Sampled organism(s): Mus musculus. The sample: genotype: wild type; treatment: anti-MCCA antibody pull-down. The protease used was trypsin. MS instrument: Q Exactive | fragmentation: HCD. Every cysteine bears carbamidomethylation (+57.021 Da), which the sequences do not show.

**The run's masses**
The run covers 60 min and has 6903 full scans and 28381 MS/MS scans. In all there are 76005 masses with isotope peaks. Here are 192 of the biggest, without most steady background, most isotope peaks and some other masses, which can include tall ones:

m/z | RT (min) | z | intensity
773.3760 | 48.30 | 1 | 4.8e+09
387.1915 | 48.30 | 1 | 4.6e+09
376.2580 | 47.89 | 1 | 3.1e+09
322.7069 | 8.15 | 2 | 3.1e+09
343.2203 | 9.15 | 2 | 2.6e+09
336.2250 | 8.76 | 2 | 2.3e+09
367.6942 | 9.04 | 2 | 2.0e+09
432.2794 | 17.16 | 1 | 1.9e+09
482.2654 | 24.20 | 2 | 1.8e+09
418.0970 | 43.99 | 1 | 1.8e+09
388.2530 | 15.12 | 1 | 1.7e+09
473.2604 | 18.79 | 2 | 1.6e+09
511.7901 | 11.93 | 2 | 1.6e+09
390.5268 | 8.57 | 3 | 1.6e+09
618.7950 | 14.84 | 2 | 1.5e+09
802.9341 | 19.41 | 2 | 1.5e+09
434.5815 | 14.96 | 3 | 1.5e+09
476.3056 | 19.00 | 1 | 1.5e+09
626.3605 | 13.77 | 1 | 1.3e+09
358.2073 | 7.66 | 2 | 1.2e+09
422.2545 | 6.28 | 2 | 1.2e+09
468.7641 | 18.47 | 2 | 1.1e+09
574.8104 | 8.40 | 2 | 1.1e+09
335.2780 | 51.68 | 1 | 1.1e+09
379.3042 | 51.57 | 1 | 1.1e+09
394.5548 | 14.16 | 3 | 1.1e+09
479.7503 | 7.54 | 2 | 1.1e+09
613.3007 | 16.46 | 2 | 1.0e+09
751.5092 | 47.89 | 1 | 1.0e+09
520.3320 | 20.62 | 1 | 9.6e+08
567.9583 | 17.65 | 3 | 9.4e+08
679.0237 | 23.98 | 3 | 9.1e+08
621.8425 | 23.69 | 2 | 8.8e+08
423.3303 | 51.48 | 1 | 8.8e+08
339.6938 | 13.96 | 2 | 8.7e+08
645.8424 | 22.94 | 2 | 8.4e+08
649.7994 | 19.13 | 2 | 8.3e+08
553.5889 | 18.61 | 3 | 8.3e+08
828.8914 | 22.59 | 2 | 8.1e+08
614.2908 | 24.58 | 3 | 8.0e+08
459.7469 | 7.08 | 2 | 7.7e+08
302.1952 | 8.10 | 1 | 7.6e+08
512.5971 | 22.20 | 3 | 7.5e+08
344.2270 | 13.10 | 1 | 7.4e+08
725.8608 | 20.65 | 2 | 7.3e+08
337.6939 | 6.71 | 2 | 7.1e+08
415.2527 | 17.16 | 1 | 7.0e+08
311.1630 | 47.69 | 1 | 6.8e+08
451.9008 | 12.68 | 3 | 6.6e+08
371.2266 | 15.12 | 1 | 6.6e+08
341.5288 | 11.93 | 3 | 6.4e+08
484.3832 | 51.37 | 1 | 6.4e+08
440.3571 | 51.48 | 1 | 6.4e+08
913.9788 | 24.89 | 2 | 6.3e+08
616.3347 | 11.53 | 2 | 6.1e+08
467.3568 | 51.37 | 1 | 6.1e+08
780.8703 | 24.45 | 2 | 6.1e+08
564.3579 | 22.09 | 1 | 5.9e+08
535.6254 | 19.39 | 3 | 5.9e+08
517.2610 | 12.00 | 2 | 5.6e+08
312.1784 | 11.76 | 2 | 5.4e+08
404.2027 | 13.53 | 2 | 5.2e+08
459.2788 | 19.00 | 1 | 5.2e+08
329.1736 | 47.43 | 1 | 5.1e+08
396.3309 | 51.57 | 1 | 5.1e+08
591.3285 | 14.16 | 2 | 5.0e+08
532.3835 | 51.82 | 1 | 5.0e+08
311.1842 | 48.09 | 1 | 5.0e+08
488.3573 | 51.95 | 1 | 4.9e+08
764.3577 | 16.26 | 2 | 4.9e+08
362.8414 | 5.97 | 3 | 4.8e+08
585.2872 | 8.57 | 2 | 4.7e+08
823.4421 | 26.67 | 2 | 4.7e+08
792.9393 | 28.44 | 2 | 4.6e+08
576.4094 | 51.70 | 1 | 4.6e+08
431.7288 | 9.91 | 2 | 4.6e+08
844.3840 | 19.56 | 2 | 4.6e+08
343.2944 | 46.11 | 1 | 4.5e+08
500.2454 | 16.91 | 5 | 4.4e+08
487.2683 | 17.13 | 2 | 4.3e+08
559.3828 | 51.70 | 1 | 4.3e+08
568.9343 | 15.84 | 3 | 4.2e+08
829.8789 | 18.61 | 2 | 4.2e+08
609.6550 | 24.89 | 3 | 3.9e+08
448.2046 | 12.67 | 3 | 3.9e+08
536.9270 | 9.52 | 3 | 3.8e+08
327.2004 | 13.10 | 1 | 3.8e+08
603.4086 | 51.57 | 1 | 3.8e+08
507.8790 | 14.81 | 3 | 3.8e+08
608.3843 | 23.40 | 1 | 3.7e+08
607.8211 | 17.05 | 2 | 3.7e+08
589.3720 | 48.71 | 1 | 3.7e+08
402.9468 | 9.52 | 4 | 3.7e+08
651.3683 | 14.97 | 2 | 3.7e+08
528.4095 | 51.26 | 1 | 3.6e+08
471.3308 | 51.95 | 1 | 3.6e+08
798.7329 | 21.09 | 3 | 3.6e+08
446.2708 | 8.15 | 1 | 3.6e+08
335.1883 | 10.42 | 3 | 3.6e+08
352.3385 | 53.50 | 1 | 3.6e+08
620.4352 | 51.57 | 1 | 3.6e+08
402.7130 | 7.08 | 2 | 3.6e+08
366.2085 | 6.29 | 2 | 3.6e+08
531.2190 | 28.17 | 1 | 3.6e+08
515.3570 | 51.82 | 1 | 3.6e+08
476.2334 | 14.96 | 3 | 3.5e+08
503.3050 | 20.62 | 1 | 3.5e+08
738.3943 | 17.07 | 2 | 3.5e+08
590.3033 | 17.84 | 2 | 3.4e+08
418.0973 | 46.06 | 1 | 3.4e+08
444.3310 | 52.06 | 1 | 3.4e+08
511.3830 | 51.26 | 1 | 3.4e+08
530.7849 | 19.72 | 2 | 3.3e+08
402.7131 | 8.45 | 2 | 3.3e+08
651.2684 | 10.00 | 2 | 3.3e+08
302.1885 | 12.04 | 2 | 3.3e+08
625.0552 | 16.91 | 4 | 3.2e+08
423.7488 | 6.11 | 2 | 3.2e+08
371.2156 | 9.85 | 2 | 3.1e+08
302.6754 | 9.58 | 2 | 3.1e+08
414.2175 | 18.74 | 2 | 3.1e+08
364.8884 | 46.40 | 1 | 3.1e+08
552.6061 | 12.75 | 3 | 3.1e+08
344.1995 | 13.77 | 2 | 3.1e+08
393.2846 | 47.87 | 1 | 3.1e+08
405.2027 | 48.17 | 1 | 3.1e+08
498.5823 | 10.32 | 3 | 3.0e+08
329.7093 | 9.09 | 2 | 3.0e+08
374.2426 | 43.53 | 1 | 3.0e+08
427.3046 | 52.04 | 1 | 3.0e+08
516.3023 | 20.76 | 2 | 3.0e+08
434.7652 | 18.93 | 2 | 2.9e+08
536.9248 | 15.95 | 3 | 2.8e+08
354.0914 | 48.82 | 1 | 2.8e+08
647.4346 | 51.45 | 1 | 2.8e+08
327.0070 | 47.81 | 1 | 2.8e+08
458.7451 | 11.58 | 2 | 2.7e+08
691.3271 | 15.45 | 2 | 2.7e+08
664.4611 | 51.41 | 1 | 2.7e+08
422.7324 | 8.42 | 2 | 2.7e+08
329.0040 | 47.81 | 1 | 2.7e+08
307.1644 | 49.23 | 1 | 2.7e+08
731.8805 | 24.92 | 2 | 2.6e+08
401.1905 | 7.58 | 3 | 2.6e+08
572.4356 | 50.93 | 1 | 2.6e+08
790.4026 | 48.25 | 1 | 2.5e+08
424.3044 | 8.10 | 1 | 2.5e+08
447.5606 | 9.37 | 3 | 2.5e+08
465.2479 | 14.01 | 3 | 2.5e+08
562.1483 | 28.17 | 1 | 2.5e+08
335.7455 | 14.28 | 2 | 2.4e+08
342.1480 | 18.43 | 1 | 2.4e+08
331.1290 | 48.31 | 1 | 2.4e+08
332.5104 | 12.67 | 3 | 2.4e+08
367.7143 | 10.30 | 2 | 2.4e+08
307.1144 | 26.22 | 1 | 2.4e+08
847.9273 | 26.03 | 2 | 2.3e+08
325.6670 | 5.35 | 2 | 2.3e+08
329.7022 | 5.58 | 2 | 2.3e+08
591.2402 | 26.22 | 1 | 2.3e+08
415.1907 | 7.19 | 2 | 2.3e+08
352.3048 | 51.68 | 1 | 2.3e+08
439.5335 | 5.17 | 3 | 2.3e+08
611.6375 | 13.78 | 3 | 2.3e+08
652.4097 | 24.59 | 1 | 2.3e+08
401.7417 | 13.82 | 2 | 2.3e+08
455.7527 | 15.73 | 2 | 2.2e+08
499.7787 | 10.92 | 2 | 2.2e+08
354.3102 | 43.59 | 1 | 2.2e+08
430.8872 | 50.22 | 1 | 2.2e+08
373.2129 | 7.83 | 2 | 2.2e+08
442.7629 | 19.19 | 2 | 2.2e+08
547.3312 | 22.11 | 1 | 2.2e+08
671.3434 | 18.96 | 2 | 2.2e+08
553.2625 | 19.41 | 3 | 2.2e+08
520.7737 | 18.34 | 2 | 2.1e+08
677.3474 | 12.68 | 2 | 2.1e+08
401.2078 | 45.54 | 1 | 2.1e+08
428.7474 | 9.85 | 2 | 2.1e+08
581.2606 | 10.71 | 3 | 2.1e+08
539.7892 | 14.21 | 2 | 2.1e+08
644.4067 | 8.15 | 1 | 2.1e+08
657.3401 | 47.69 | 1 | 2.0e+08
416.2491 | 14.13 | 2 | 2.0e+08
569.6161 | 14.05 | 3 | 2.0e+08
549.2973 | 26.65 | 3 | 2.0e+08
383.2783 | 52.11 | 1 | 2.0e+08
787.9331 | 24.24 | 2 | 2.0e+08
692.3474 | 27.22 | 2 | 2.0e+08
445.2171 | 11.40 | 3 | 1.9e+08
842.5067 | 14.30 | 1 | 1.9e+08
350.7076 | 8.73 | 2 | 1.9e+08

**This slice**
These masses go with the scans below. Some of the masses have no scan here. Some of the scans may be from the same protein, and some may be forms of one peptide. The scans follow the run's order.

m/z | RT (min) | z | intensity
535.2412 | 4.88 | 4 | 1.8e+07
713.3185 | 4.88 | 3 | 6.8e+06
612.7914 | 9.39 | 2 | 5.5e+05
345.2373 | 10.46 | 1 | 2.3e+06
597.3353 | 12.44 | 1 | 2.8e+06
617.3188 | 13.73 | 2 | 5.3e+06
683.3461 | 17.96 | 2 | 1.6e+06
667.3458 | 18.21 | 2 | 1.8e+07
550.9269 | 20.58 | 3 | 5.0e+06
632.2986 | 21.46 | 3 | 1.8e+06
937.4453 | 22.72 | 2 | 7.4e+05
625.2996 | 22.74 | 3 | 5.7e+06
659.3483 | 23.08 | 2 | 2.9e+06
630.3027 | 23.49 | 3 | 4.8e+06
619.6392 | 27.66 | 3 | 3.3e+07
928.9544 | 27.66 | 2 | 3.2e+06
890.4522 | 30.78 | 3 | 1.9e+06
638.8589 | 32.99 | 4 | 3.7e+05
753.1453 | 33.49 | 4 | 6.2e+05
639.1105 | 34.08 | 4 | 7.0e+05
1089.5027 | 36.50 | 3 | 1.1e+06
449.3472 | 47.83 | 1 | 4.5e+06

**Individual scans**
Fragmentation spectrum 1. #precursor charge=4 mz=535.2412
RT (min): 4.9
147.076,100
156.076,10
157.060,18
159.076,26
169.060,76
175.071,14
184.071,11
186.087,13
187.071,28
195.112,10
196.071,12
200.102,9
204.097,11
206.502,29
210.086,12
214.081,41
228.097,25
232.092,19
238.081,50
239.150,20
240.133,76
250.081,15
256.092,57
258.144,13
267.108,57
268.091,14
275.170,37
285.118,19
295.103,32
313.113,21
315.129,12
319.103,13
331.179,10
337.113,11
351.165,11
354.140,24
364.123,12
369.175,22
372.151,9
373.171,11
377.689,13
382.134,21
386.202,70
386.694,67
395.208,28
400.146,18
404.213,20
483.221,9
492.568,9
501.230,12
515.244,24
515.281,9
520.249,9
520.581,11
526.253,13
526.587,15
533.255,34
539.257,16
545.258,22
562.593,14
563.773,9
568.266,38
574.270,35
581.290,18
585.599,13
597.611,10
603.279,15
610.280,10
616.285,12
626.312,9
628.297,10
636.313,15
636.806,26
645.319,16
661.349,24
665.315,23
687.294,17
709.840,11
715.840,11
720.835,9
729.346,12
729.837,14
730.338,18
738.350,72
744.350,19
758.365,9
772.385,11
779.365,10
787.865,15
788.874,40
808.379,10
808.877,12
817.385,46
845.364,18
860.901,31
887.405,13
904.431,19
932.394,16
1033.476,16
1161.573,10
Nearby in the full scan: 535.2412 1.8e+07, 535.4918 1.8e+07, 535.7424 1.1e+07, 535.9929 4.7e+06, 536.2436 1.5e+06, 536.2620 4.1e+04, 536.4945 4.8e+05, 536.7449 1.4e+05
Ions assigned: 147.076 = y1, 157.060 = int. SS-18, 159.076 = a2, 169.060 = b2-18, 175.071 = int. SS, 187.071 = b2, 214.081 = int. SGS-18, 232.092 = int. SGS, 256.092 = b3-18, 258.144 = y2-17, 275.170 = y2, 313.113 = b4-18, 315.129 = int. GEQ, 331.179 = y5^2+, 373.171 = int. KED, 386.202 = y3-18, 386.694 = y6-17^2+, 395.208 = y6^2+, 400.146 = b5-18, 404.213 = y3, 492.568 = y12^3+, 501.230 = int. QKED, 515.244 = y4-18, 515.281 = int. KEEK, 526.253 = y13^3+, 526.587 = y13^3+ isotope, 533.255 = y4, 545.258 = y14^3+, 574.270 = y15^3+, 581.290 = y9^2+, 603.279 = y16^3+, 636.313 = y10-18^2+, 636.806 = y10-17^2+, 645.319 = y10^2+, 661.349 = y5, 709.840 = y11^2+, 729.346 = y12-18^2+, 729.837 = y12-17^2+, 730.338 = y12-17^2+ isotope, 738.350 = y12^2+, 772.385 = y6-17, 788.874 = y13^2+, 808.379 = y14-18^2+, 808.877 = y14-17^2+, 817.385 = y14^2+, 860.901 = y15^2+, 887.405 = y7-17, 904.431 = y7, 932.394 = b18^2+, 1033.476 = y8, 1161.573 = y9
Peptide call: EGSGSSGTGEQKEDQKEEKQ (0.99)

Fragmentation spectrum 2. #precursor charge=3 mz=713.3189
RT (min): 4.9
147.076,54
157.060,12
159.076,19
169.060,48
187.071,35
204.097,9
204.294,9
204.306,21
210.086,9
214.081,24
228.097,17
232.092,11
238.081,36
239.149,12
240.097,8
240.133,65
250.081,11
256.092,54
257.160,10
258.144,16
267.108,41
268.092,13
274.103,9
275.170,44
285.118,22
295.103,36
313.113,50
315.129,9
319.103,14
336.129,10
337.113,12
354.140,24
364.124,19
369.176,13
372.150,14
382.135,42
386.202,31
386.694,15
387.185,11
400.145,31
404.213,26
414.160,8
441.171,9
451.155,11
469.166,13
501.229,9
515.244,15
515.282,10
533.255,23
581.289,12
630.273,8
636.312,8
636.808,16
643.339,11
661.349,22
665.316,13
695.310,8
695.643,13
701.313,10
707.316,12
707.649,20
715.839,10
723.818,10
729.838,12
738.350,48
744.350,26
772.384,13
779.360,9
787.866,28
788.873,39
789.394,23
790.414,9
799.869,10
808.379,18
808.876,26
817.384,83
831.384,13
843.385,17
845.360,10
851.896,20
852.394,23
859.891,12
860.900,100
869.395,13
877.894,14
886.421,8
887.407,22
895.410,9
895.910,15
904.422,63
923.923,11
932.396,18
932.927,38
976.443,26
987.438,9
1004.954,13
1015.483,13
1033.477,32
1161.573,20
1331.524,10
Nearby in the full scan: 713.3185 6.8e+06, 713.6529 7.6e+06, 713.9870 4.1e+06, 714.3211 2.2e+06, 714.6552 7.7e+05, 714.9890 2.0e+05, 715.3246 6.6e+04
The same neutral mass as scan 1, at another charge and at about the same time. The peaks in common include that scan's y5, y8, y9, y9^2+, y12^2+, y13^2+, y14^2+ and y15^2+.
Ions assigned: 147.076 = y1, 159.076 = a2, 169.060 = b2-18, 187.071 = b2, 214.081 = int. SGS-18, 232.092 = int. SGS, 256.092 = b3-18, 257.160 = y2-18, 258.144 = y2-17, 274.103 = b3, 275.170 = y2, 313.113 = b4-18, 315.129 = int. GEQ, 386.202 = y3-18, 386.694 = y6-17^2+, 387.185 = y3-17, 400.145 = b5-18, 404.213 = y3, 501.229 = int. QKED, 515.244 = y4-18, 515.282 = int. KEEK, 533.255 = y4, 581.289 = y9^2+, 636.312 = y10-18^2+, 636.808 = y10-17^2+, 643.339 = y5-18, 661.349 = y5, 707.316 = parent-18^3+, 707.649 = parent-17^3+, 729.838 = y12-17^2+, 738.350 = y12^2+, 772.384 = y6-17, 788.873 = y13^2+, 808.379 = y14-18^2+, 808.876 = y14-17^2+, 817.384 = y14^2+, 851.896 = y15-18^2+, 852.394 = y15-17^2+, 860.900 = y15^2+, 886.421 = y7-18, 887.407 = y7-17, 895.410 = y16-18^2+, 895.910 = y16-17^2+, 923.923 = y17-18^2+, 932.396 = b18^2+, 932.927 = y17^2+, 976.443 = y18^2+, 987.438 = b19-18^2+, 1004.954 = y19^2+, 1033.477 = y8, 1161.573 = y9, 1331.524 = b14-18
Peptide call: EGSGSSGTGEQKEDQKEEKQ (0.99)

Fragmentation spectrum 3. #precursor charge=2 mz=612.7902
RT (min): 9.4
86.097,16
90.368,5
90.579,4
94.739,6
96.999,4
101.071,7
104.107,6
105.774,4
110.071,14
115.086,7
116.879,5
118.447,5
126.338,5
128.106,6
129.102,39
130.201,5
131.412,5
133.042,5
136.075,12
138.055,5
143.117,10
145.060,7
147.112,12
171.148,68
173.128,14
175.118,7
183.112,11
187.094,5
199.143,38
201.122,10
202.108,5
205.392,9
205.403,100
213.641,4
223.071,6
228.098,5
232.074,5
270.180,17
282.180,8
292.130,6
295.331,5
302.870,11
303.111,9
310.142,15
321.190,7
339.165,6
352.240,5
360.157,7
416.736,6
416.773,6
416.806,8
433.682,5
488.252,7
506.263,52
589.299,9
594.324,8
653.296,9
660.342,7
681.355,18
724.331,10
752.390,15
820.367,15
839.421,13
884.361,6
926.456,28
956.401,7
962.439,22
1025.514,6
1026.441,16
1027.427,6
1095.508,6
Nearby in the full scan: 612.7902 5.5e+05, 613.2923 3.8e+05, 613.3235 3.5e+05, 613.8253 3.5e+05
Ions assigned: 129.102 = y1-18, 133.042 = immonium C(cam), 147.112 = y1, 171.148 = a2, 199.143 = b2, 270.180 = b3, 292.130 = y2-18, 303.111 = int. AAC, 310.142 = y2, 360.157 = int. PVM[Dioxidation], 488.252 = y4-18, 506.263 = y4, 589.299 = y5-64, 653.296 = y5, 724.331 = y6, 820.367 = y7-64, 884.361 = y7, 962.439 = y9-64, 1026.441 = y9
Peptide call: VVAACAM[Oxidation]PVM[Dioxidation]K (0.90)

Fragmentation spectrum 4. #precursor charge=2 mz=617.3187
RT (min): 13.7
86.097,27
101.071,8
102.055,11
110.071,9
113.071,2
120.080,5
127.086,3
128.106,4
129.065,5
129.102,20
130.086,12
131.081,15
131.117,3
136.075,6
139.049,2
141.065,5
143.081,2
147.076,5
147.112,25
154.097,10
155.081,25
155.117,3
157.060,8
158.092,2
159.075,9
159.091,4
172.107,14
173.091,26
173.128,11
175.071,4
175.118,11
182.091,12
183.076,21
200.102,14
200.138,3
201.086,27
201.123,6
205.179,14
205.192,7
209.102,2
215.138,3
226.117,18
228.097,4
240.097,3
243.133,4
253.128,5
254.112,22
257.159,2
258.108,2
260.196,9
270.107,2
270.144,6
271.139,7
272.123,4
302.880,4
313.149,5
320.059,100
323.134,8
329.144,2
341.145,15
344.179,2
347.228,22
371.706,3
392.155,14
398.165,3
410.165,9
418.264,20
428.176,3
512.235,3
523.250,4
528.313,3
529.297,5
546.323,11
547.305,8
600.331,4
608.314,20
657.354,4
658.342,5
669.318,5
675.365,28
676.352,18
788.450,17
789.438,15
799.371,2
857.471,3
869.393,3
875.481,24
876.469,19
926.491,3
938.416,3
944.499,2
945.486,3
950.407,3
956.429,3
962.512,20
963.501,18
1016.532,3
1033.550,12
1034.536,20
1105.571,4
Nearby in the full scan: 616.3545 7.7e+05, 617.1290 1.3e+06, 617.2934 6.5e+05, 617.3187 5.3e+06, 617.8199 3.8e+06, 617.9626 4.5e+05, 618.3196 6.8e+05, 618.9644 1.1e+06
Ions assigned: 86.097 = immonium L/I, 101.071 = immonium Q, 102.055 = a1, 129.102 = y1-18, 130.086 = y1-17, 131.081 = int. AS-28, 141.065 = int. AS-18, 143.081 = int. AA, 147.076 = int. SS-28, 147.112 = y1, 157.060 = int. SS-18, 159.075 = int. AS, 172.107 = int. QA-28, 173.091 = a2, 173.128 = int. SL-28, 175.071 = int. SS, 183.076 = b2-18, 200.102 = int. QA, 201.086 = b2, 201.123 = int. SL, 215.138 = int. LQ[Deamidated]-28, 243.133 = int. LQ[Deamidated], 254.112 = b3-18, 258.108 = int. Q[Deamidated]Q, 260.196 = y2, 272.123 = b3, 329.144 = int. Q[Deamidated]QA, 341.145 = b4-18, 347.228 = y3, 418.264 = y4, 428.176 = b5-18, 528.313 = y5-18, 529.297 = y5-17, 546.323 = y5, 608.314 = parent-18^2+, 657.354 = y6-18, 658.342 = y6-17, 675.365 = y6, 788.450 = y7, 857.471 = y8-18, 869.393 = b9-18, 875.481 = y8, 944.499 = y9-18, 945.486 = y9-17, 956.429 = b10-18, 962.512 = y9, 1033.550 = y10
Peptide call: Q[Deamidated]AASSLQ[Deamidated]QASLK (0.40); or Q[Deamidated]AASSLQQ[Deamidated]ASLK (0.30); or QAASSLQ[Deamidated]QASLK picked at isotope +1 (0.15)

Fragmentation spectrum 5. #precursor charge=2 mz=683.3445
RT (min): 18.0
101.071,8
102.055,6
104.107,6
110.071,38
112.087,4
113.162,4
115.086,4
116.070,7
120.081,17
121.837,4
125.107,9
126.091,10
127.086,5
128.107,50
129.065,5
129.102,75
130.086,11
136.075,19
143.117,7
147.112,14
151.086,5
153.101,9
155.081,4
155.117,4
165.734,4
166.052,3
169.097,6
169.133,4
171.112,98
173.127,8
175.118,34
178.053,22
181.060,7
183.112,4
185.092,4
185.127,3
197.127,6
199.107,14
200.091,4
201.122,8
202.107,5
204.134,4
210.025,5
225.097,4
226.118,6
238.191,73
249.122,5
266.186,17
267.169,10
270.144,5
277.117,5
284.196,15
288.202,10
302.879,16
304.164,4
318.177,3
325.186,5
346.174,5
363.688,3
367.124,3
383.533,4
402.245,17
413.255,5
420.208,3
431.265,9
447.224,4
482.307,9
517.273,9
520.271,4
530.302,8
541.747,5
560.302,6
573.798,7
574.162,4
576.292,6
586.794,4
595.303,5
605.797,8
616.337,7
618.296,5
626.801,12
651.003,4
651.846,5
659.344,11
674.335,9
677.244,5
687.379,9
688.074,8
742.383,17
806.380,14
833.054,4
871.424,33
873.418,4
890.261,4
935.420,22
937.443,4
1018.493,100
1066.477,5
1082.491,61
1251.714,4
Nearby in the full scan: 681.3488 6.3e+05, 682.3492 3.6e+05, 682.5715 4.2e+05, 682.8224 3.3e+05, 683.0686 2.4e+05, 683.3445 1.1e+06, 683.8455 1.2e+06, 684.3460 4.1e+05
Ions assigned: 101.071 = immonium Q, 102.055 = immonium E, 112.087 = immonium R-17, 120.081 = immonium F, 126.091 = immonium K(ac)-17, 143.117 = immonium K(ac), 175.118 = y1, 266.186 = b2-18, 267.169 = b2-17, 284.196 = b2, 288.202 = y2, 402.245 = y3, 413.255 = b3-18, 431.265 = b3, 447.224 = int. K[Acetyl]FE, 530.302 = y4, 541.747 = y8^2+, 560.302 = b4, 626.801 = y9^2+, 659.344 = y5, 674.335 = parent-18^2+, 742.383 = y6-64, 806.380 = y6, 871.424 = y7-64, 935.420 = y7, 1018.493 = y8-64, 1082.491 = y8
Peptide call: IK[Acetyl]FEM[Oxidation]EQNLR (0.55); or [Acetyl]-IKFEM[Oxidation]EQNLR (0.45)
Localization is not certain.

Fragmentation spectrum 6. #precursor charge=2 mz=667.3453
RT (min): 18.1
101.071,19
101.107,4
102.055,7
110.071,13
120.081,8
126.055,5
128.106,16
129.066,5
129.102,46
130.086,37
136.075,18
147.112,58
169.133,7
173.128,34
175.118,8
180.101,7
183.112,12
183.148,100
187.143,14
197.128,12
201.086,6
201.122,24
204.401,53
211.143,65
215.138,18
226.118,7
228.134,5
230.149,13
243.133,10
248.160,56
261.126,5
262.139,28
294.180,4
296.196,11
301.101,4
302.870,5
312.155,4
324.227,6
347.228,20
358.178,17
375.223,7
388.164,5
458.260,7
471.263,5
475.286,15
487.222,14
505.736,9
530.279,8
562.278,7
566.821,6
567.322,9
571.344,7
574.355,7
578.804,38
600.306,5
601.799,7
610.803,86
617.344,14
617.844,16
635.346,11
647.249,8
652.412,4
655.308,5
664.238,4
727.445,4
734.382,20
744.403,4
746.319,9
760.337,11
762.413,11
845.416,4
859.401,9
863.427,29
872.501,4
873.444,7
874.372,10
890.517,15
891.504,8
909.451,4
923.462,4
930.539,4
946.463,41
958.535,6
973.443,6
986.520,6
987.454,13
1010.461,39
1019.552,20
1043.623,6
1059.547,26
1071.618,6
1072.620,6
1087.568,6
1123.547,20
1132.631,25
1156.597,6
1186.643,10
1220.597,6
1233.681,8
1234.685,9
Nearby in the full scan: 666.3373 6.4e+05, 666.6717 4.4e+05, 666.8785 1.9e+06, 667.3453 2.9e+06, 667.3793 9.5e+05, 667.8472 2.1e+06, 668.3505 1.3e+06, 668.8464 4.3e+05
Ions assigned: 101.071 = immonium Q, 101.107 = immonium K, 102.055 = immonium E, 129.102 = y1-18, 130.086 = y1-17, 147.112 = y1, 183.148 = a2, 211.143 = b2, 228.134 = int. VQ, 230.149 = y2-18, 248.160 = y2, 261.126 = int. LM[Oxidation], 324.227 = b3, 347.228 = y3, 358.178 = int. PLM[Oxidation], 388.164 = int. CVQ, 458.260 = y4-17, 471.263 = b4, 475.286 = y4, 487.222 = int. PLM[Oxidation]E, 505.736 = y8^2+, 530.279 = y9-64^2+, 562.278 = y9^2+, 574.355 = y5, 578.804 = y10-64^2+, 600.306 = b5, 601.799 = y10-18^2+, 610.803 = y10^2+, 635.346 = parent-64^2+, 647.249 = int. PLM[Oxidation]EC, 734.382 = y6, 746.319 = int. PLM[Oxidation]ECV, 760.337 = b6, 845.416 = y7-18, 859.401 = b7, 863.427 = y7, 923.462 = b8-64, 946.463 = y8-64, 987.454 = b8, 1010.461 = y8, 1059.547 = y9-64, 1123.547 = y9, 1156.597 = y10-64, 1220.597 = y10
Peptide call: LPLM[Oxidation]ECVQVTK (0.99)
Apparently also in the isolation window: VTLEYRPVIDK [z=2] - 201.122 = b2, 262.139 = y2, 375.223 = y3, 571.344 = y5, 727.445 = y6, 762.413 = b6, 958.535 = b8, 1019.552 = y8, 1071.618 = b9, 1132.631 = y9, 1186.643 = b10, 1233.681 = y10

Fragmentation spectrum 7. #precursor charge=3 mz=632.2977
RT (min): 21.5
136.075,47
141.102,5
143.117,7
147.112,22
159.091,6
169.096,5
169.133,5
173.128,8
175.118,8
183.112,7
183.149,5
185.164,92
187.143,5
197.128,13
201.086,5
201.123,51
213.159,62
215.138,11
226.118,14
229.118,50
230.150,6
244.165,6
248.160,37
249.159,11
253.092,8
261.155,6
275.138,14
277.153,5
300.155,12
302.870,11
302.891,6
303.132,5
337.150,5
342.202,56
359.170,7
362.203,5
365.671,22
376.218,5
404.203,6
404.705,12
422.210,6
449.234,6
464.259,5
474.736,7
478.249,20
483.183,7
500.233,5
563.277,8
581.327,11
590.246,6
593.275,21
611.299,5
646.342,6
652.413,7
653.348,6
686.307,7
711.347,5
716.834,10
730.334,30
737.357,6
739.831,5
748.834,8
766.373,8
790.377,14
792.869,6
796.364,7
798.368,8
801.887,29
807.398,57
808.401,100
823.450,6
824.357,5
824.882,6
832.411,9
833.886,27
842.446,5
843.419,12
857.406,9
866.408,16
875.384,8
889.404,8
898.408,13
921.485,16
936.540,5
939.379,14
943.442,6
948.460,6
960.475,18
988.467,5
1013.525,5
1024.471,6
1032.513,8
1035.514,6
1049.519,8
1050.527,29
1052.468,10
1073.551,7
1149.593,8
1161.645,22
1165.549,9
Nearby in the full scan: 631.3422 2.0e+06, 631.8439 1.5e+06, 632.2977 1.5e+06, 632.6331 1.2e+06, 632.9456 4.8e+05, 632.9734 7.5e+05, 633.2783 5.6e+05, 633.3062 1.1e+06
Ions assigned: 147.112 = y1, 201.123 = a2, 229.118 = b2, 230.150 = y2-18, 248.160 = y2, 300.155 = b3, 365.671 = y6^2+, 422.210 = y7^2+, 478.249 = y4, 483.183 = int. HDTE, 593.275 = y5, 716.834 = y13-64^2+, 730.334 = y6, 739.831 = y13-18^2+, 748.834 = y13^2+, 766.373 = y14-64^2+, 798.368 = y14^2+, 801.887 = y15-64^2+, 824.882 = y15-18^2+, 833.886 = y15^2+, 843.419 = y7, 866.408 = y16-64^2+, 875.384 = b9-64, 889.404 = y16-18^2+, 898.408 = y16^2+, 939.379 = b9, 988.467 = b10-64, 1013.525 = y9, 1024.471 = a10, 1052.468 = b10, 1165.549 = b11
Peptide call: VEAVNM[Oxidation]AEGIIHDTETK, carrying a sodium ion in place of a proton (+21.982 Da) at an undetermined site (0.90)

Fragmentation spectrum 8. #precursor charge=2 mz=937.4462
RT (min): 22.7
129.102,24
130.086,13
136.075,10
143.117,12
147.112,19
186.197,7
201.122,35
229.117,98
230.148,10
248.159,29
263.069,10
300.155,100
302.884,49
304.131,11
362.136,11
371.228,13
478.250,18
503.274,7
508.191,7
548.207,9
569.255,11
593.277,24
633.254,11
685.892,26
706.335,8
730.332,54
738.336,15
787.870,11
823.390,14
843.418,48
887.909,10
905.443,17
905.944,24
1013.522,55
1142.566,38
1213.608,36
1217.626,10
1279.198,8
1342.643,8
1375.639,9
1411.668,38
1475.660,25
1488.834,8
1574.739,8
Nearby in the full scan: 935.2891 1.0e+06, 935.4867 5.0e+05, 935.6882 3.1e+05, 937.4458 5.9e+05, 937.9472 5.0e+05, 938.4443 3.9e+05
Compared with scan 7, the neutral mass is about 20.99 Da lighter. Shared peaks include scan 7's b3, y1, y2, y4, y5, y6, y7 and y9. Shifted by that mass, divided by the ion's charge: scan 7's y13^2+ to 738.336, y14^2+ to 787.870, y15^2+ to 823.390, y16^2+ to 887.909.
Ions assigned: 129.102 = y1-18, 130.086 = y1-17, 147.112 = y1, 201.122 = a2, 229.117 = b2, 230.148 = y2-18, 248.159 = y2, 263.069 = int. N[Deamidated]M[Oxidation], 300.155 = b3, 362.136 = int. VN[Deamidated]M[Oxidation], 478.250 = y4, 593.277 = y5, 706.335 = y13-64^2+, 730.332 = y6, 738.336 = y13^2+, 787.870 = y14^2+, 823.390 = y15^2+, 843.418 = y7, 887.909 = y16^2+, 905.443 = parent-64^2+, 905.944 = parent-64^2+ isotope, 1013.522 = y9, 1142.566 = y10, 1213.608 = y11, 1411.668 = y13-64, 1475.660 = y13, 1574.739 = y14
Peptide call: VEAVN[Deamidated]M[Oxidation]AEGIIHDTETK (0.99)

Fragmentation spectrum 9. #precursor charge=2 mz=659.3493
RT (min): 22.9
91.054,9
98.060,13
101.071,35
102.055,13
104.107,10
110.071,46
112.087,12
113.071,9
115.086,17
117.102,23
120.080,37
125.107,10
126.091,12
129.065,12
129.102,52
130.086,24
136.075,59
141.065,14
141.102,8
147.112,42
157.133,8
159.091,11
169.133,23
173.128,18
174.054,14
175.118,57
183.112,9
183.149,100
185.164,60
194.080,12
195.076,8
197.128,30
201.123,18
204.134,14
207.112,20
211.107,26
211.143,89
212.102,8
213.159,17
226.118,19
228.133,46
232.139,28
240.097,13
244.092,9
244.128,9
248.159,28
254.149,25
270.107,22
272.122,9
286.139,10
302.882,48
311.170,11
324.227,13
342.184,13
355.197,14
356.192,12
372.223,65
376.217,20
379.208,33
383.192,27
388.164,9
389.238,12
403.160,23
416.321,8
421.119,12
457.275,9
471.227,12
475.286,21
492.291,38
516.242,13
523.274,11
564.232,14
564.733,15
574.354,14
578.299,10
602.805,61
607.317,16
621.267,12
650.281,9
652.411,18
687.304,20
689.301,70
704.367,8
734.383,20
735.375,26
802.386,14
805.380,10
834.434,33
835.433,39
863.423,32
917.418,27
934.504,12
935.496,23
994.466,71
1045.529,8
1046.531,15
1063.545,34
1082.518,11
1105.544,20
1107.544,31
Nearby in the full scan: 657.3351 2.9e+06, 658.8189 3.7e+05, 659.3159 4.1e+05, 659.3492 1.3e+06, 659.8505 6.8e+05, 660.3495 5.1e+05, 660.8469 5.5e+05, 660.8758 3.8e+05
Compared with scan 6, this peptide measures about 15.99 Da lighter. Shared peaks include scan 6's b2, b3, y1, y2, y4, y5, y6 and y7. Moved by the same mass, divided by the ion's charge: that scan's y8 to 994.466, y9 to 1107.544, y10^2+ to 602.805.
Ions assigned: 101.071 = immonium Q, 102.055 = immonium E, 129.102 = y1-18, 130.086 = y1-17, 147.112 = y1, 183.149 = a2, 211.143 = b2, 248.159 = y2, 324.227 = b3, 342.184 = int. PLM, 388.164 = int. CVQ, 421.119 = int. MEC, 457.275 = y4-18, 471.227 = int. PLME, 475.286 = y4, 574.354 = y5, 602.805 = y10^2+, 734.383 = y6, 863.423 = y7, 994.466 = y8, 1107.544 = y9
Peptide call: LPLMECVQVTK (0.99)

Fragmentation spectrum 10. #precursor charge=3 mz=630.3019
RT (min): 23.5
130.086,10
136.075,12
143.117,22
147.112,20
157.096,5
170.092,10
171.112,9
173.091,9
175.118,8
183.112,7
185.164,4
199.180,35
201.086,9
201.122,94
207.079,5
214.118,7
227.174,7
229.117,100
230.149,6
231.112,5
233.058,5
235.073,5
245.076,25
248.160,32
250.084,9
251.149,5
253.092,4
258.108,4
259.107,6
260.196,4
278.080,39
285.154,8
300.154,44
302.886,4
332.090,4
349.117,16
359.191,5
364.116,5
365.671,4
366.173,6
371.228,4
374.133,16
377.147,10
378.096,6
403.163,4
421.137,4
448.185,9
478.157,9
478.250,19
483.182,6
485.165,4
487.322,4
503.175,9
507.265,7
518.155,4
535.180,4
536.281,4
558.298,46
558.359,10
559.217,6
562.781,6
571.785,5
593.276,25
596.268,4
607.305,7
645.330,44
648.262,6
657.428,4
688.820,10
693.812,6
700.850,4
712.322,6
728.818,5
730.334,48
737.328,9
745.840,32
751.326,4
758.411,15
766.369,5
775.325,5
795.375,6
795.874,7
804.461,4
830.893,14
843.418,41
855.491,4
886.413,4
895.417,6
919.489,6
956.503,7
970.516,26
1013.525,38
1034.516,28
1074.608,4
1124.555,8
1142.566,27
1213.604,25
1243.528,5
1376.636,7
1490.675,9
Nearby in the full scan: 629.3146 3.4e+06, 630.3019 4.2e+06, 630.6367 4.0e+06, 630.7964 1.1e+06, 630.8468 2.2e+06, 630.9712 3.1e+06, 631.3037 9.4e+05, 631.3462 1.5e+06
Compared with scan 7, this peptide measures about 5.99 Da lighter. The peaks in common include scan 7's y1, y2, y4, y5, y6, y6^2+, y7 and y9. Shifted by that mass, divided by the ion's charge: that scan's y13^2+ to 745.840, y14^2+ to 795.375, y15^2+ to 830.893, y16^2+ to 895.417.
Ions assigned: 130.086 = y1-17, 143.117 = int. AV-28, 147.112 = y1, 171.112 = int. AV, 173.091 = int. EA-28, 199.180 = int. II-28, 201.086 = int. EA, 201.122 = a2, 207.079 = int. M[Dioxidation]A-28, 214.118 = int. VN, 227.174 = int. II, 229.117 = b2, 230.149 = y2-18, 231.112 = y4-17^2+, 235.073 = int. M[Dioxidation]A, 248.160 = y2, 250.084 = int. NM[Dioxidation]-28, 251.149 = int. IH, 253.092 = int. HD, 258.108 = int. AEG, 278.080 = int. NM[Dioxidation], 285.154 = int. AVN, 300.154 = b3, 349.117 = int. NM[Dioxidation]A, 359.191 = y3-18, 364.116 = int. M[Dioxidation]AE, 365.671 = y6^2+, 366.173 = int. IHD, 377.147 = int. VNM[Dioxidation], 421.137 = int. M[Dioxidation]AEG, 448.185 = int. AVNM[Dioxidation], 478.157 = int. NM[Dioxidation]AE, 478.250 = y4, 483.182 = int. HDTE, 507.265 = y9^2+, 562.781 = y10-18^2+, 571.785 = y10^2+, 593.276 = y5, 607.305 = y11^2+, 688.820 = y12^2+, 712.322 = y6-18, 730.334 = y6, 737.328 = y13-17^2+, 745.840 = y13^2+, 795.375 = y14^2+, 795.874 = y14^2+ isotope, 830.893 = y15^2+, 843.418 = y7, 886.413 = y16-18^2+, 895.417 = y16^2+, 956.503 = y8, 1013.525 = y9, 1124.555 = y10-18, 1142.566 = y10, 1213.604 = y11, 1376.636 = y12, 1490.675 = y13
Peptide call: VEAVNM[Dioxidation]AEGIIHDTETK (0.90)

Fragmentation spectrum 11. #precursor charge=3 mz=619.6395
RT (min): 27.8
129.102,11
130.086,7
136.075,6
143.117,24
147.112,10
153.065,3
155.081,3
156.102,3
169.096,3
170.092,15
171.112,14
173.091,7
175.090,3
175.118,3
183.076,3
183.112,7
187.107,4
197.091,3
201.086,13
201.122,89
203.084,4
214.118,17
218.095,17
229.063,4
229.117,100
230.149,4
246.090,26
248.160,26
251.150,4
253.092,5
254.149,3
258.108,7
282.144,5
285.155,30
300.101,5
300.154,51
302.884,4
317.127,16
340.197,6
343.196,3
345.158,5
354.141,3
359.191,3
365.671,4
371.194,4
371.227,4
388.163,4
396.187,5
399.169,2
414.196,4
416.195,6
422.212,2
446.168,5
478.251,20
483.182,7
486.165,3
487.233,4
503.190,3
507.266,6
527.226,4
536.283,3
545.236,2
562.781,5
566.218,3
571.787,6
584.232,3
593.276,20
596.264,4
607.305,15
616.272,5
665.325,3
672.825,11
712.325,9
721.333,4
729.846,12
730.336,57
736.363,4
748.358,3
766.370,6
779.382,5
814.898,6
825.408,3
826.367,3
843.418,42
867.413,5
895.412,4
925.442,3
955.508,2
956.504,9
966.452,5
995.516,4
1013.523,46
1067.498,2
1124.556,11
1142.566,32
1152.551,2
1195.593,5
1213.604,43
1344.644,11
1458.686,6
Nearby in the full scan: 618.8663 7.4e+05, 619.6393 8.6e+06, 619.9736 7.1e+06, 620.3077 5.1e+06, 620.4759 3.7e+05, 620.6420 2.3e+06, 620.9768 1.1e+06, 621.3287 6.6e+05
Relative to scan 10, the neutral mass is about 31.99 Da lighter. The peaks in common include that scan's y7, y8, y9, y9^2+, y10, y10^2+, y11 and y11^2+. Shifted by that mass, divided by the ion's charge: scan 10's y12 to 1344.644, y12^2+ to 672.825, y13 to 1458.686, y13^2+ to 729.846, y14^2+ to 779.382.
Ions assigned: 129.102 = y1-18, 130.086 = y1-17, 143.117 = int. AV-28, 147.112 = y1, 171.112 = int. AV, 173.091 = int. EA-28, 175.090 = int. MA-28, 183.076 = int. EA-18, 201.086 = int. EA, 201.122 = a2, 203.084 = int. MA, 214.118 = int. VN, 218.095 = int. NM-28, 229.117 = b2, 230.149 = y2-18, 246.090 = int. NM, 248.160 = y2, 251.150 = int. IH, 253.092 = int. HD, 258.108 = int. AEG, 282.144 = b3-18, 285.155 = int. AVN, 300.154 = b3, 317.127 = int. NMA, 345.158 = int. VNM, 354.141 = int. HDT, 359.191 = y3-18, 365.671 = y6^2+, 371.194 = int. AEGI, 414.196 = int. EAVN, 416.195 = int. AVNM, 422.212 = y7^2+, 446.168 = int. NMAE, 478.251 = y4, 483.182 = int. HDTE, 507.266 = y9^2+, 562.781 = y10-18^2+, 571.787 = y10^2+, 593.276 = y5, 607.305 = y11^2+, 672.825 = y12^2+, 712.325 = y6-18, 721.333 = y13-17^2+, 729.846 = y13^2+, 730.336 = y6, 779.382 = y14^2+, 814.898 = y15^2+, 825.408 = y7-18, 826.367 = b8-18, 843.418 = y7, 956.504 = y8, 995.516 = y9-18, 1013.523 = y9, 1124.556 = y10-18, 1142.566 = y10, 1195.593 = y11-18, 1213.604 = y11, 1344.644 = y12, 1458.686 = y13
Peptide call: VEAVNMAEGIIHDTETK (0.99)

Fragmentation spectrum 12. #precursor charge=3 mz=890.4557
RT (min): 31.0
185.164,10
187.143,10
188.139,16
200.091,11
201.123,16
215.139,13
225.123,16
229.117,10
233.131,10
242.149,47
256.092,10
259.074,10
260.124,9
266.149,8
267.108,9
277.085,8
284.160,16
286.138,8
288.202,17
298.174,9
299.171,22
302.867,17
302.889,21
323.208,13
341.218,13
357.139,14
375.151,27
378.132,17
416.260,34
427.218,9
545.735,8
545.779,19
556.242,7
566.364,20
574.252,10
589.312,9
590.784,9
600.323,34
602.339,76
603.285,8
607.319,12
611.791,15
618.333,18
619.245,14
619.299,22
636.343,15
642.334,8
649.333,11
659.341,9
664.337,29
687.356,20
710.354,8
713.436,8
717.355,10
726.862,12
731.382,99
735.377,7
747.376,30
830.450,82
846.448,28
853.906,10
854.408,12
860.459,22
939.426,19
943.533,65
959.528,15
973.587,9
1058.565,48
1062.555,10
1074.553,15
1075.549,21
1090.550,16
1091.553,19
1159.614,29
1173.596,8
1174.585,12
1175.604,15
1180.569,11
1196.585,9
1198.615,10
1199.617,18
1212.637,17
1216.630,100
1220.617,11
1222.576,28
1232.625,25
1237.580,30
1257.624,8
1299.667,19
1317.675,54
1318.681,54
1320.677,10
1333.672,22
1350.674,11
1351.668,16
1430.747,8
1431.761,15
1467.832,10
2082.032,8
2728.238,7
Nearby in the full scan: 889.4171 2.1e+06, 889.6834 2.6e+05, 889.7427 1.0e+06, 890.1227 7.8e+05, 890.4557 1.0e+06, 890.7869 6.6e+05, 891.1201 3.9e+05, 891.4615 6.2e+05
Ions assigned: 187.143 = int. IT-28, 201.123 = int. VT, 215.139 = int. IT, 225.123 = b2-17, 229.117 = int. VE, 242.149 = b2, 259.074 = int. EM[Oxidation]-18, 260.124 = int. TGT, 267.108 = int. EH, 277.085 = int. EM[Oxidation], 288.202 = y2, 323.208 = b3-18, 341.218 = b3, 375.151 = int. TGTD, 378.132 = int. TEM[Oxidation], 416.260 = y3, 589.312 = b5-18, 602.339 = y4, 607.319 = b5, 611.791 = b10-17^2+, 659.341 = y11^2+, 731.382 = y5, 747.376 = b13-17^2+, 830.450 = y6, 943.533 = y7, 1058.565 = y8, 1075.549 = b9-17, 1091.553 = y18-18^2+, 1159.614 = y9, 1198.615 = y10-18, 1216.630 = y10, 1222.576 = b10-17, 1299.667 = y11-18, 1317.675 = y11, 1318.681 = y11 isotope, 1430.747 = y12
Peptide call: LQVEHRVTEM[Oxidation]ITGTDLVEWQLR (0.75)

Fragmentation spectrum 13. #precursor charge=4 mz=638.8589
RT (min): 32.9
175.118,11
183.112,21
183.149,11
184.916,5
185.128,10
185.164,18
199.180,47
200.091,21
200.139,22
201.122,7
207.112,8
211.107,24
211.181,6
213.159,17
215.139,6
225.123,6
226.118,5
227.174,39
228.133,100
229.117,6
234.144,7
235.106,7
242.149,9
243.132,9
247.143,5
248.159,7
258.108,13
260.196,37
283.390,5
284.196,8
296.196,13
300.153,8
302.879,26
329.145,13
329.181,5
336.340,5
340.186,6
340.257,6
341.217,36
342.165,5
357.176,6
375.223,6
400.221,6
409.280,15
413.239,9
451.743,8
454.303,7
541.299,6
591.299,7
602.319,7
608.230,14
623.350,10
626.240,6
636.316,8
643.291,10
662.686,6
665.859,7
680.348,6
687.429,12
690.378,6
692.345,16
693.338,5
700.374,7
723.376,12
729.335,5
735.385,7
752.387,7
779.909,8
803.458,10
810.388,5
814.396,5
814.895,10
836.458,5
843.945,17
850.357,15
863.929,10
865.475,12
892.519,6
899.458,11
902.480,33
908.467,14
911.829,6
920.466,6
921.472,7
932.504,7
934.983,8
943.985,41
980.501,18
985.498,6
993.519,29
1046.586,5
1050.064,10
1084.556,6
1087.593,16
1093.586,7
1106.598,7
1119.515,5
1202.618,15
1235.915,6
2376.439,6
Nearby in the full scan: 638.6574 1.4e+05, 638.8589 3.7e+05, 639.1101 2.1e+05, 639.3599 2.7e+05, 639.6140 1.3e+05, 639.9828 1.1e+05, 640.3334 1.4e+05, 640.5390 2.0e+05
Ions assigned: 185.128 = int. AI, 185.164 = int. IV-28, 199.180 = int. II-28, 200.139 = a2, 201.122 = int. ID-28, 211.107 = b2-17, 213.159 = int. IV, 215.139 = int. IT, 227.174 = int. II, 228.133 = b2, 229.117 = int. ID, 242.149 = int. GAI, 258.108 = int. AEG, 260.196 = y2, 284.196 = int. IVA, 300.153 = int. VAE, 329.145 = int. AEGA, 340.257 = int. III, 341.217 = b3, 357.176 = int. VAEG, 375.223 = y3, 413.239 = int. IVAE, 451.743 = y8^2+, 454.303 = b4, 591.299 = y5, 643.291 = int. PITSED, 662.686 = y19^3+, 665.859 = y12^2+, 692.345 = y6, 700.374 = y20^3+, 723.376 = y13^2+, 779.909 = y14^2+, 843.945 = y16^2+, 899.458 = y17-18^2+, 902.480 = y8, 908.467 = y17^2+, 934.983 = y18-18^2+, 943.985 = y18^2+, 993.519 = y19^2+, 1050.064 = y20^2+, 1087.593 = y10, 1106.598 = y21^2+, 1202.618 = y11
Peptide call: LNIIIVAEGAIDKN[Deamidated]GKPITSEDIK (0.99)

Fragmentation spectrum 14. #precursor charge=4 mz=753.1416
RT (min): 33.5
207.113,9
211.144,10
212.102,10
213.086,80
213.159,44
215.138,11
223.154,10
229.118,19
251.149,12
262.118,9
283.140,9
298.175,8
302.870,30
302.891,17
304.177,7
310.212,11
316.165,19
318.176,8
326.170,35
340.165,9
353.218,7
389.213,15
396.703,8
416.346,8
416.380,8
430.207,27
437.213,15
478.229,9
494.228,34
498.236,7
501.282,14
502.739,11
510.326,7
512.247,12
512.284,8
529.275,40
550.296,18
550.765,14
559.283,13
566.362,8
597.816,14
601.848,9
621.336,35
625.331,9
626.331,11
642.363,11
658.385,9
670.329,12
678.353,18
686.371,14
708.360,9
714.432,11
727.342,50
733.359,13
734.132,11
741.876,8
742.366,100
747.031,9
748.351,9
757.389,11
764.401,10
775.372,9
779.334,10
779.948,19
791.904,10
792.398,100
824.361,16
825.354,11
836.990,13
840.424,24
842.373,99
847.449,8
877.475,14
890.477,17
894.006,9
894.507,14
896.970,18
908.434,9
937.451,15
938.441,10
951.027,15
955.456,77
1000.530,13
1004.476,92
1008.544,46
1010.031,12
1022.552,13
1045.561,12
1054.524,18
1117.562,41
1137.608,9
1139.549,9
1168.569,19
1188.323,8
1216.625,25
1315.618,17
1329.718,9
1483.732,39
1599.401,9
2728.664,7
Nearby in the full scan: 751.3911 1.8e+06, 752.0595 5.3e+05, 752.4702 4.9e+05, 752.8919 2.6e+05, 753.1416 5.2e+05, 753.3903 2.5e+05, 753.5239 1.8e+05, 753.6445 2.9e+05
Ions assigned: 211.144 = int. LP, 212.102 = int. NP, 213.086 = int. PD, 213.159 = int. LV, 223.154 = a2, 229.118 = int. DL, 251.149 = b2, 262.118 = int. FN, 304.177 = b3-18, 310.212 = int. VLP, 316.165 = int. PAF, 318.176 = y3, 326.170 = int. PDL, 389.213 = y4, 396.703 = b8^2+, 430.207 = int. PAFN, 437.213 = b4, 478.229 = y10^2+, 494.228 = b10-17^2+, 502.739 = b10^2+, 512.284 = int. PVPAF, 529.275 = int. PAFNV, 550.296 = b5, 550.765 = b11-17^2+, 559.283 = b11^2+, 621.336 = b6, 626.331 = int. PVPAFN, 642.363 = int. PAFNVI, 670.329 = y7, 678.353 = b7, 727.342 = y8, 733.359 = y15-18^2+, 742.366 = y15^2+, 764.401 = a8, 775.372 = b8-17, 791.904 = y16^2+, 792.398 = b8, 824.361 = y9-18, 825.354 = y9-17, 840.424 = y17^2+, 842.373 = y9, 896.970 = y18^2+, 937.451 = y10-18, 938.441 = y10-17, 955.456 = y10, 1004.476 = b10, 1054.524 = y11, 1117.562 = b11, 1168.569 = y12, 1216.625 = b12, 1315.618 = y13, 1329.718 = b13, 1483.732 = y15
Peptide call: HIADLAGNPDLVLPVPAFNVIN[Deamidated]GGSHAGNK picked at isotope +1 (0.90)

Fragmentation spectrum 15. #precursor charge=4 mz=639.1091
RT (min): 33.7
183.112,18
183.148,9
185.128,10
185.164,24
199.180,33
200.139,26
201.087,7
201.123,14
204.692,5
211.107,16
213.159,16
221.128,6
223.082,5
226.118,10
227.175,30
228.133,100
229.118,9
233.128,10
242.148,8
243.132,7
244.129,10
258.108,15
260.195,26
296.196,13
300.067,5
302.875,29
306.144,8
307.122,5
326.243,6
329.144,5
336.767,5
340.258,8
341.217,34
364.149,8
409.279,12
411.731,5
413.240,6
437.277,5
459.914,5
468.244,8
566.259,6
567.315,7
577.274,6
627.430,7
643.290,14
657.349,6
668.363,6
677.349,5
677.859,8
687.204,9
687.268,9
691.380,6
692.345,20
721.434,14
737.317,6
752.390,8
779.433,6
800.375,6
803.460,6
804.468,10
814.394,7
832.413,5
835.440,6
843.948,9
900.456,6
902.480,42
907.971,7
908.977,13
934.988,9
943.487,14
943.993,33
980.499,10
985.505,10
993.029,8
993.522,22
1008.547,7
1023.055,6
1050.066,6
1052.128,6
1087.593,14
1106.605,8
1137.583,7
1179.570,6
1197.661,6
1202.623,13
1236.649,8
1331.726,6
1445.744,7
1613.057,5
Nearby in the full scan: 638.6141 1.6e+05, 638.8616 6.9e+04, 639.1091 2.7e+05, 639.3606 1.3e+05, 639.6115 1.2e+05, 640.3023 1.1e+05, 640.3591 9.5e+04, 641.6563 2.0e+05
Ions assigned: 200.139 = a2, 211.107 = b2-17, 228.133 = b2, 242.148 = int. GAI, 258.108 = int. AEG, 260.195 = y2, 326.243 = int. IIV, 329.144 = int. AEGA, 340.258 = int. III, 341.217 = b3, 413.240 = int. IVAE, 437.277 = b4-17, 643.290 = int. PITSED, 657.349 = y12-17^2+, 692.345 = y6, 835.440 = y16-17^2+, 843.948 = y16^2+, 902.480 = y8, 934.988 = y18-18^2+, 943.993 = y18^2+, 993.522 = y19^2+, 1050.066 = y20^2+, 1087.593 = y10, 1106.605 = y21^2+, 1202.623 = y11, 1445.744 = y13
Peptide call: LNIIIVAEGAIDKN[Deamidated]GKPITSEDIK picked at isotope +1 (0.90)

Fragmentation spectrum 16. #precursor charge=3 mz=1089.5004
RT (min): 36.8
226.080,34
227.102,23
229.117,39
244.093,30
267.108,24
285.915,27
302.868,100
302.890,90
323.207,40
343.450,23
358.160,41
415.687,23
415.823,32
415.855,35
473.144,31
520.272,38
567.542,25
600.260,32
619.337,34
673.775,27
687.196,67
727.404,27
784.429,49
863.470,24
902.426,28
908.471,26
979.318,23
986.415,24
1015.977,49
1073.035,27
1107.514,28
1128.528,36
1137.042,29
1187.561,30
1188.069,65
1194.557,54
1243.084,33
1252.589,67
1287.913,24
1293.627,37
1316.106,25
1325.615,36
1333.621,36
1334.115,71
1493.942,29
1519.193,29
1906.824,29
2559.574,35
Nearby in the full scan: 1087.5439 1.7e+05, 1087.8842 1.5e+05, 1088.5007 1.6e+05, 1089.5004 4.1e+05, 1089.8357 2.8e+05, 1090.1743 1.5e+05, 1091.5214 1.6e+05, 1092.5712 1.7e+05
Ions assigned: 229.117 = b2, 358.160 = b3, 520.272 = y5, 600.260 = b5, 619.337 = y6, 1015.977 = y19^2+, 1107.514 = y11, 1128.528 = y21-17^2+, 1137.042 = y21^2+, 1187.561 = y22^2+, 1188.069 = y22^2+ isotope, 1194.557 = y12, 1243.084 = y23-18^2+, 1293.627 = y13, 1333.621 = y24^2+, 1334.115 = y24^2+ isotope, 1519.193 = y27^2+
Peptide call: DIENQYETQ[Deamidated]ITQIEHEVSSSGQEVQSSAK picked at isotope +1 (0.85)

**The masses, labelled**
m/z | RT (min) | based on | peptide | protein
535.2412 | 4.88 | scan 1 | EGSGSSGTGEQKEDQKEEKQ | Hspa9
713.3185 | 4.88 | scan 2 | EGSGSSGTGEQKEDQKEEKQ | Hspa9
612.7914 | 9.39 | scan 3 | VVAACAM[Oxidation]PVM[Dioxidation]K | Ndufs1
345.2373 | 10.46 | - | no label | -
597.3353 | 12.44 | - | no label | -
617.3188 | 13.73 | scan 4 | Q[Deamidated]AASSLQ[Deamidated]QASLK (modification uncertain) | Hspa9
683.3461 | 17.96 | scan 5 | IK[Acetyl]FEM[Oxidation]EQNLR (site uncertain) | KRT9 of Homo sapiens (or a close relative), a contaminant
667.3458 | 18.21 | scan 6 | LPLM[Oxidation]ECVQVTK | Pfkm (or a close relative)
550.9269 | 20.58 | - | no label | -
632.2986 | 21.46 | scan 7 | VEAVNM[Oxidation]AEGIIHDTETK and a sodium ion in place of a proton (+21.982 Da), position not fixed by the fragments | Hspa9
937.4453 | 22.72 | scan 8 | VEAVN[Deamidated]M[Oxidation]AEGIIHDTETK | Hspa9
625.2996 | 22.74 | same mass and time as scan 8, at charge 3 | VEAVN[Deamidated]M[Oxidation]AEGIIHDTETK | Hspa9
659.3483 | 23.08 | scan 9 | LPLMECVQVTK | Pfkm (or a close relative)
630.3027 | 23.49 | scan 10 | VEAVNM[Dioxidation]AEGIIHDTETK | Hspa9
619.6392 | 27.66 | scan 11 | VEAVNMAEGIIHDTETK | Hspa9
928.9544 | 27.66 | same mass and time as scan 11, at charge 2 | VEAVNMAEGIIHDTETK | Hspa9
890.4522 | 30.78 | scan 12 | LQVEHRVTEM[Oxidation]ITGTDLVEWQLR (uncertain) | -
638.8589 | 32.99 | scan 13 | LNIIIVAEGAIDKN[Deamidated]GKPITSEDIK | Pfkm
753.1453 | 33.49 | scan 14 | HIADLAGNPDLVLPVPAFNVIN[Deamidated]GGSHAGNK picked at isotope +1 | Eno3
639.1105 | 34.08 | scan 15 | LNIIIVAEGAIDKN[Deamidated]GKPITSEDIK picked at isotope +1 | Pfkm
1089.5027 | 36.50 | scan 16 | DIENQYETQ[Deamidated]ITQIEHEVSSSGQEVQSSAK picked at isotope +1 | KRT9 of Homo sapiens (or a close relative), a contaminant
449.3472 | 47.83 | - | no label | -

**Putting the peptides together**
- Scans 1, 2, 4, 7, 8, 10 and 11: 3 peptides of Stress-70 protein, mitochondrial (Hspa9, P38647). These scans cover residues 579-595, 635-646 and 660-679 of its 679 residues.
- Scans 5 and 16: 2 peptides of Keratin, type I cytoskeletal 9 (KRT9, P35527, Homo sapiens), a common contaminant. These scans cover residues 241-250 and 340-368 of its 623 residues.
- Scans 6, 9, 13 and 15: 2 peptides of ATP-dependent 6-phosphofructokinase, muscle type (Pfkm, P47857). These scans cover residues 257-280 and 346-356 of its 780 residues. 1 of the peptides could also come from a close relative.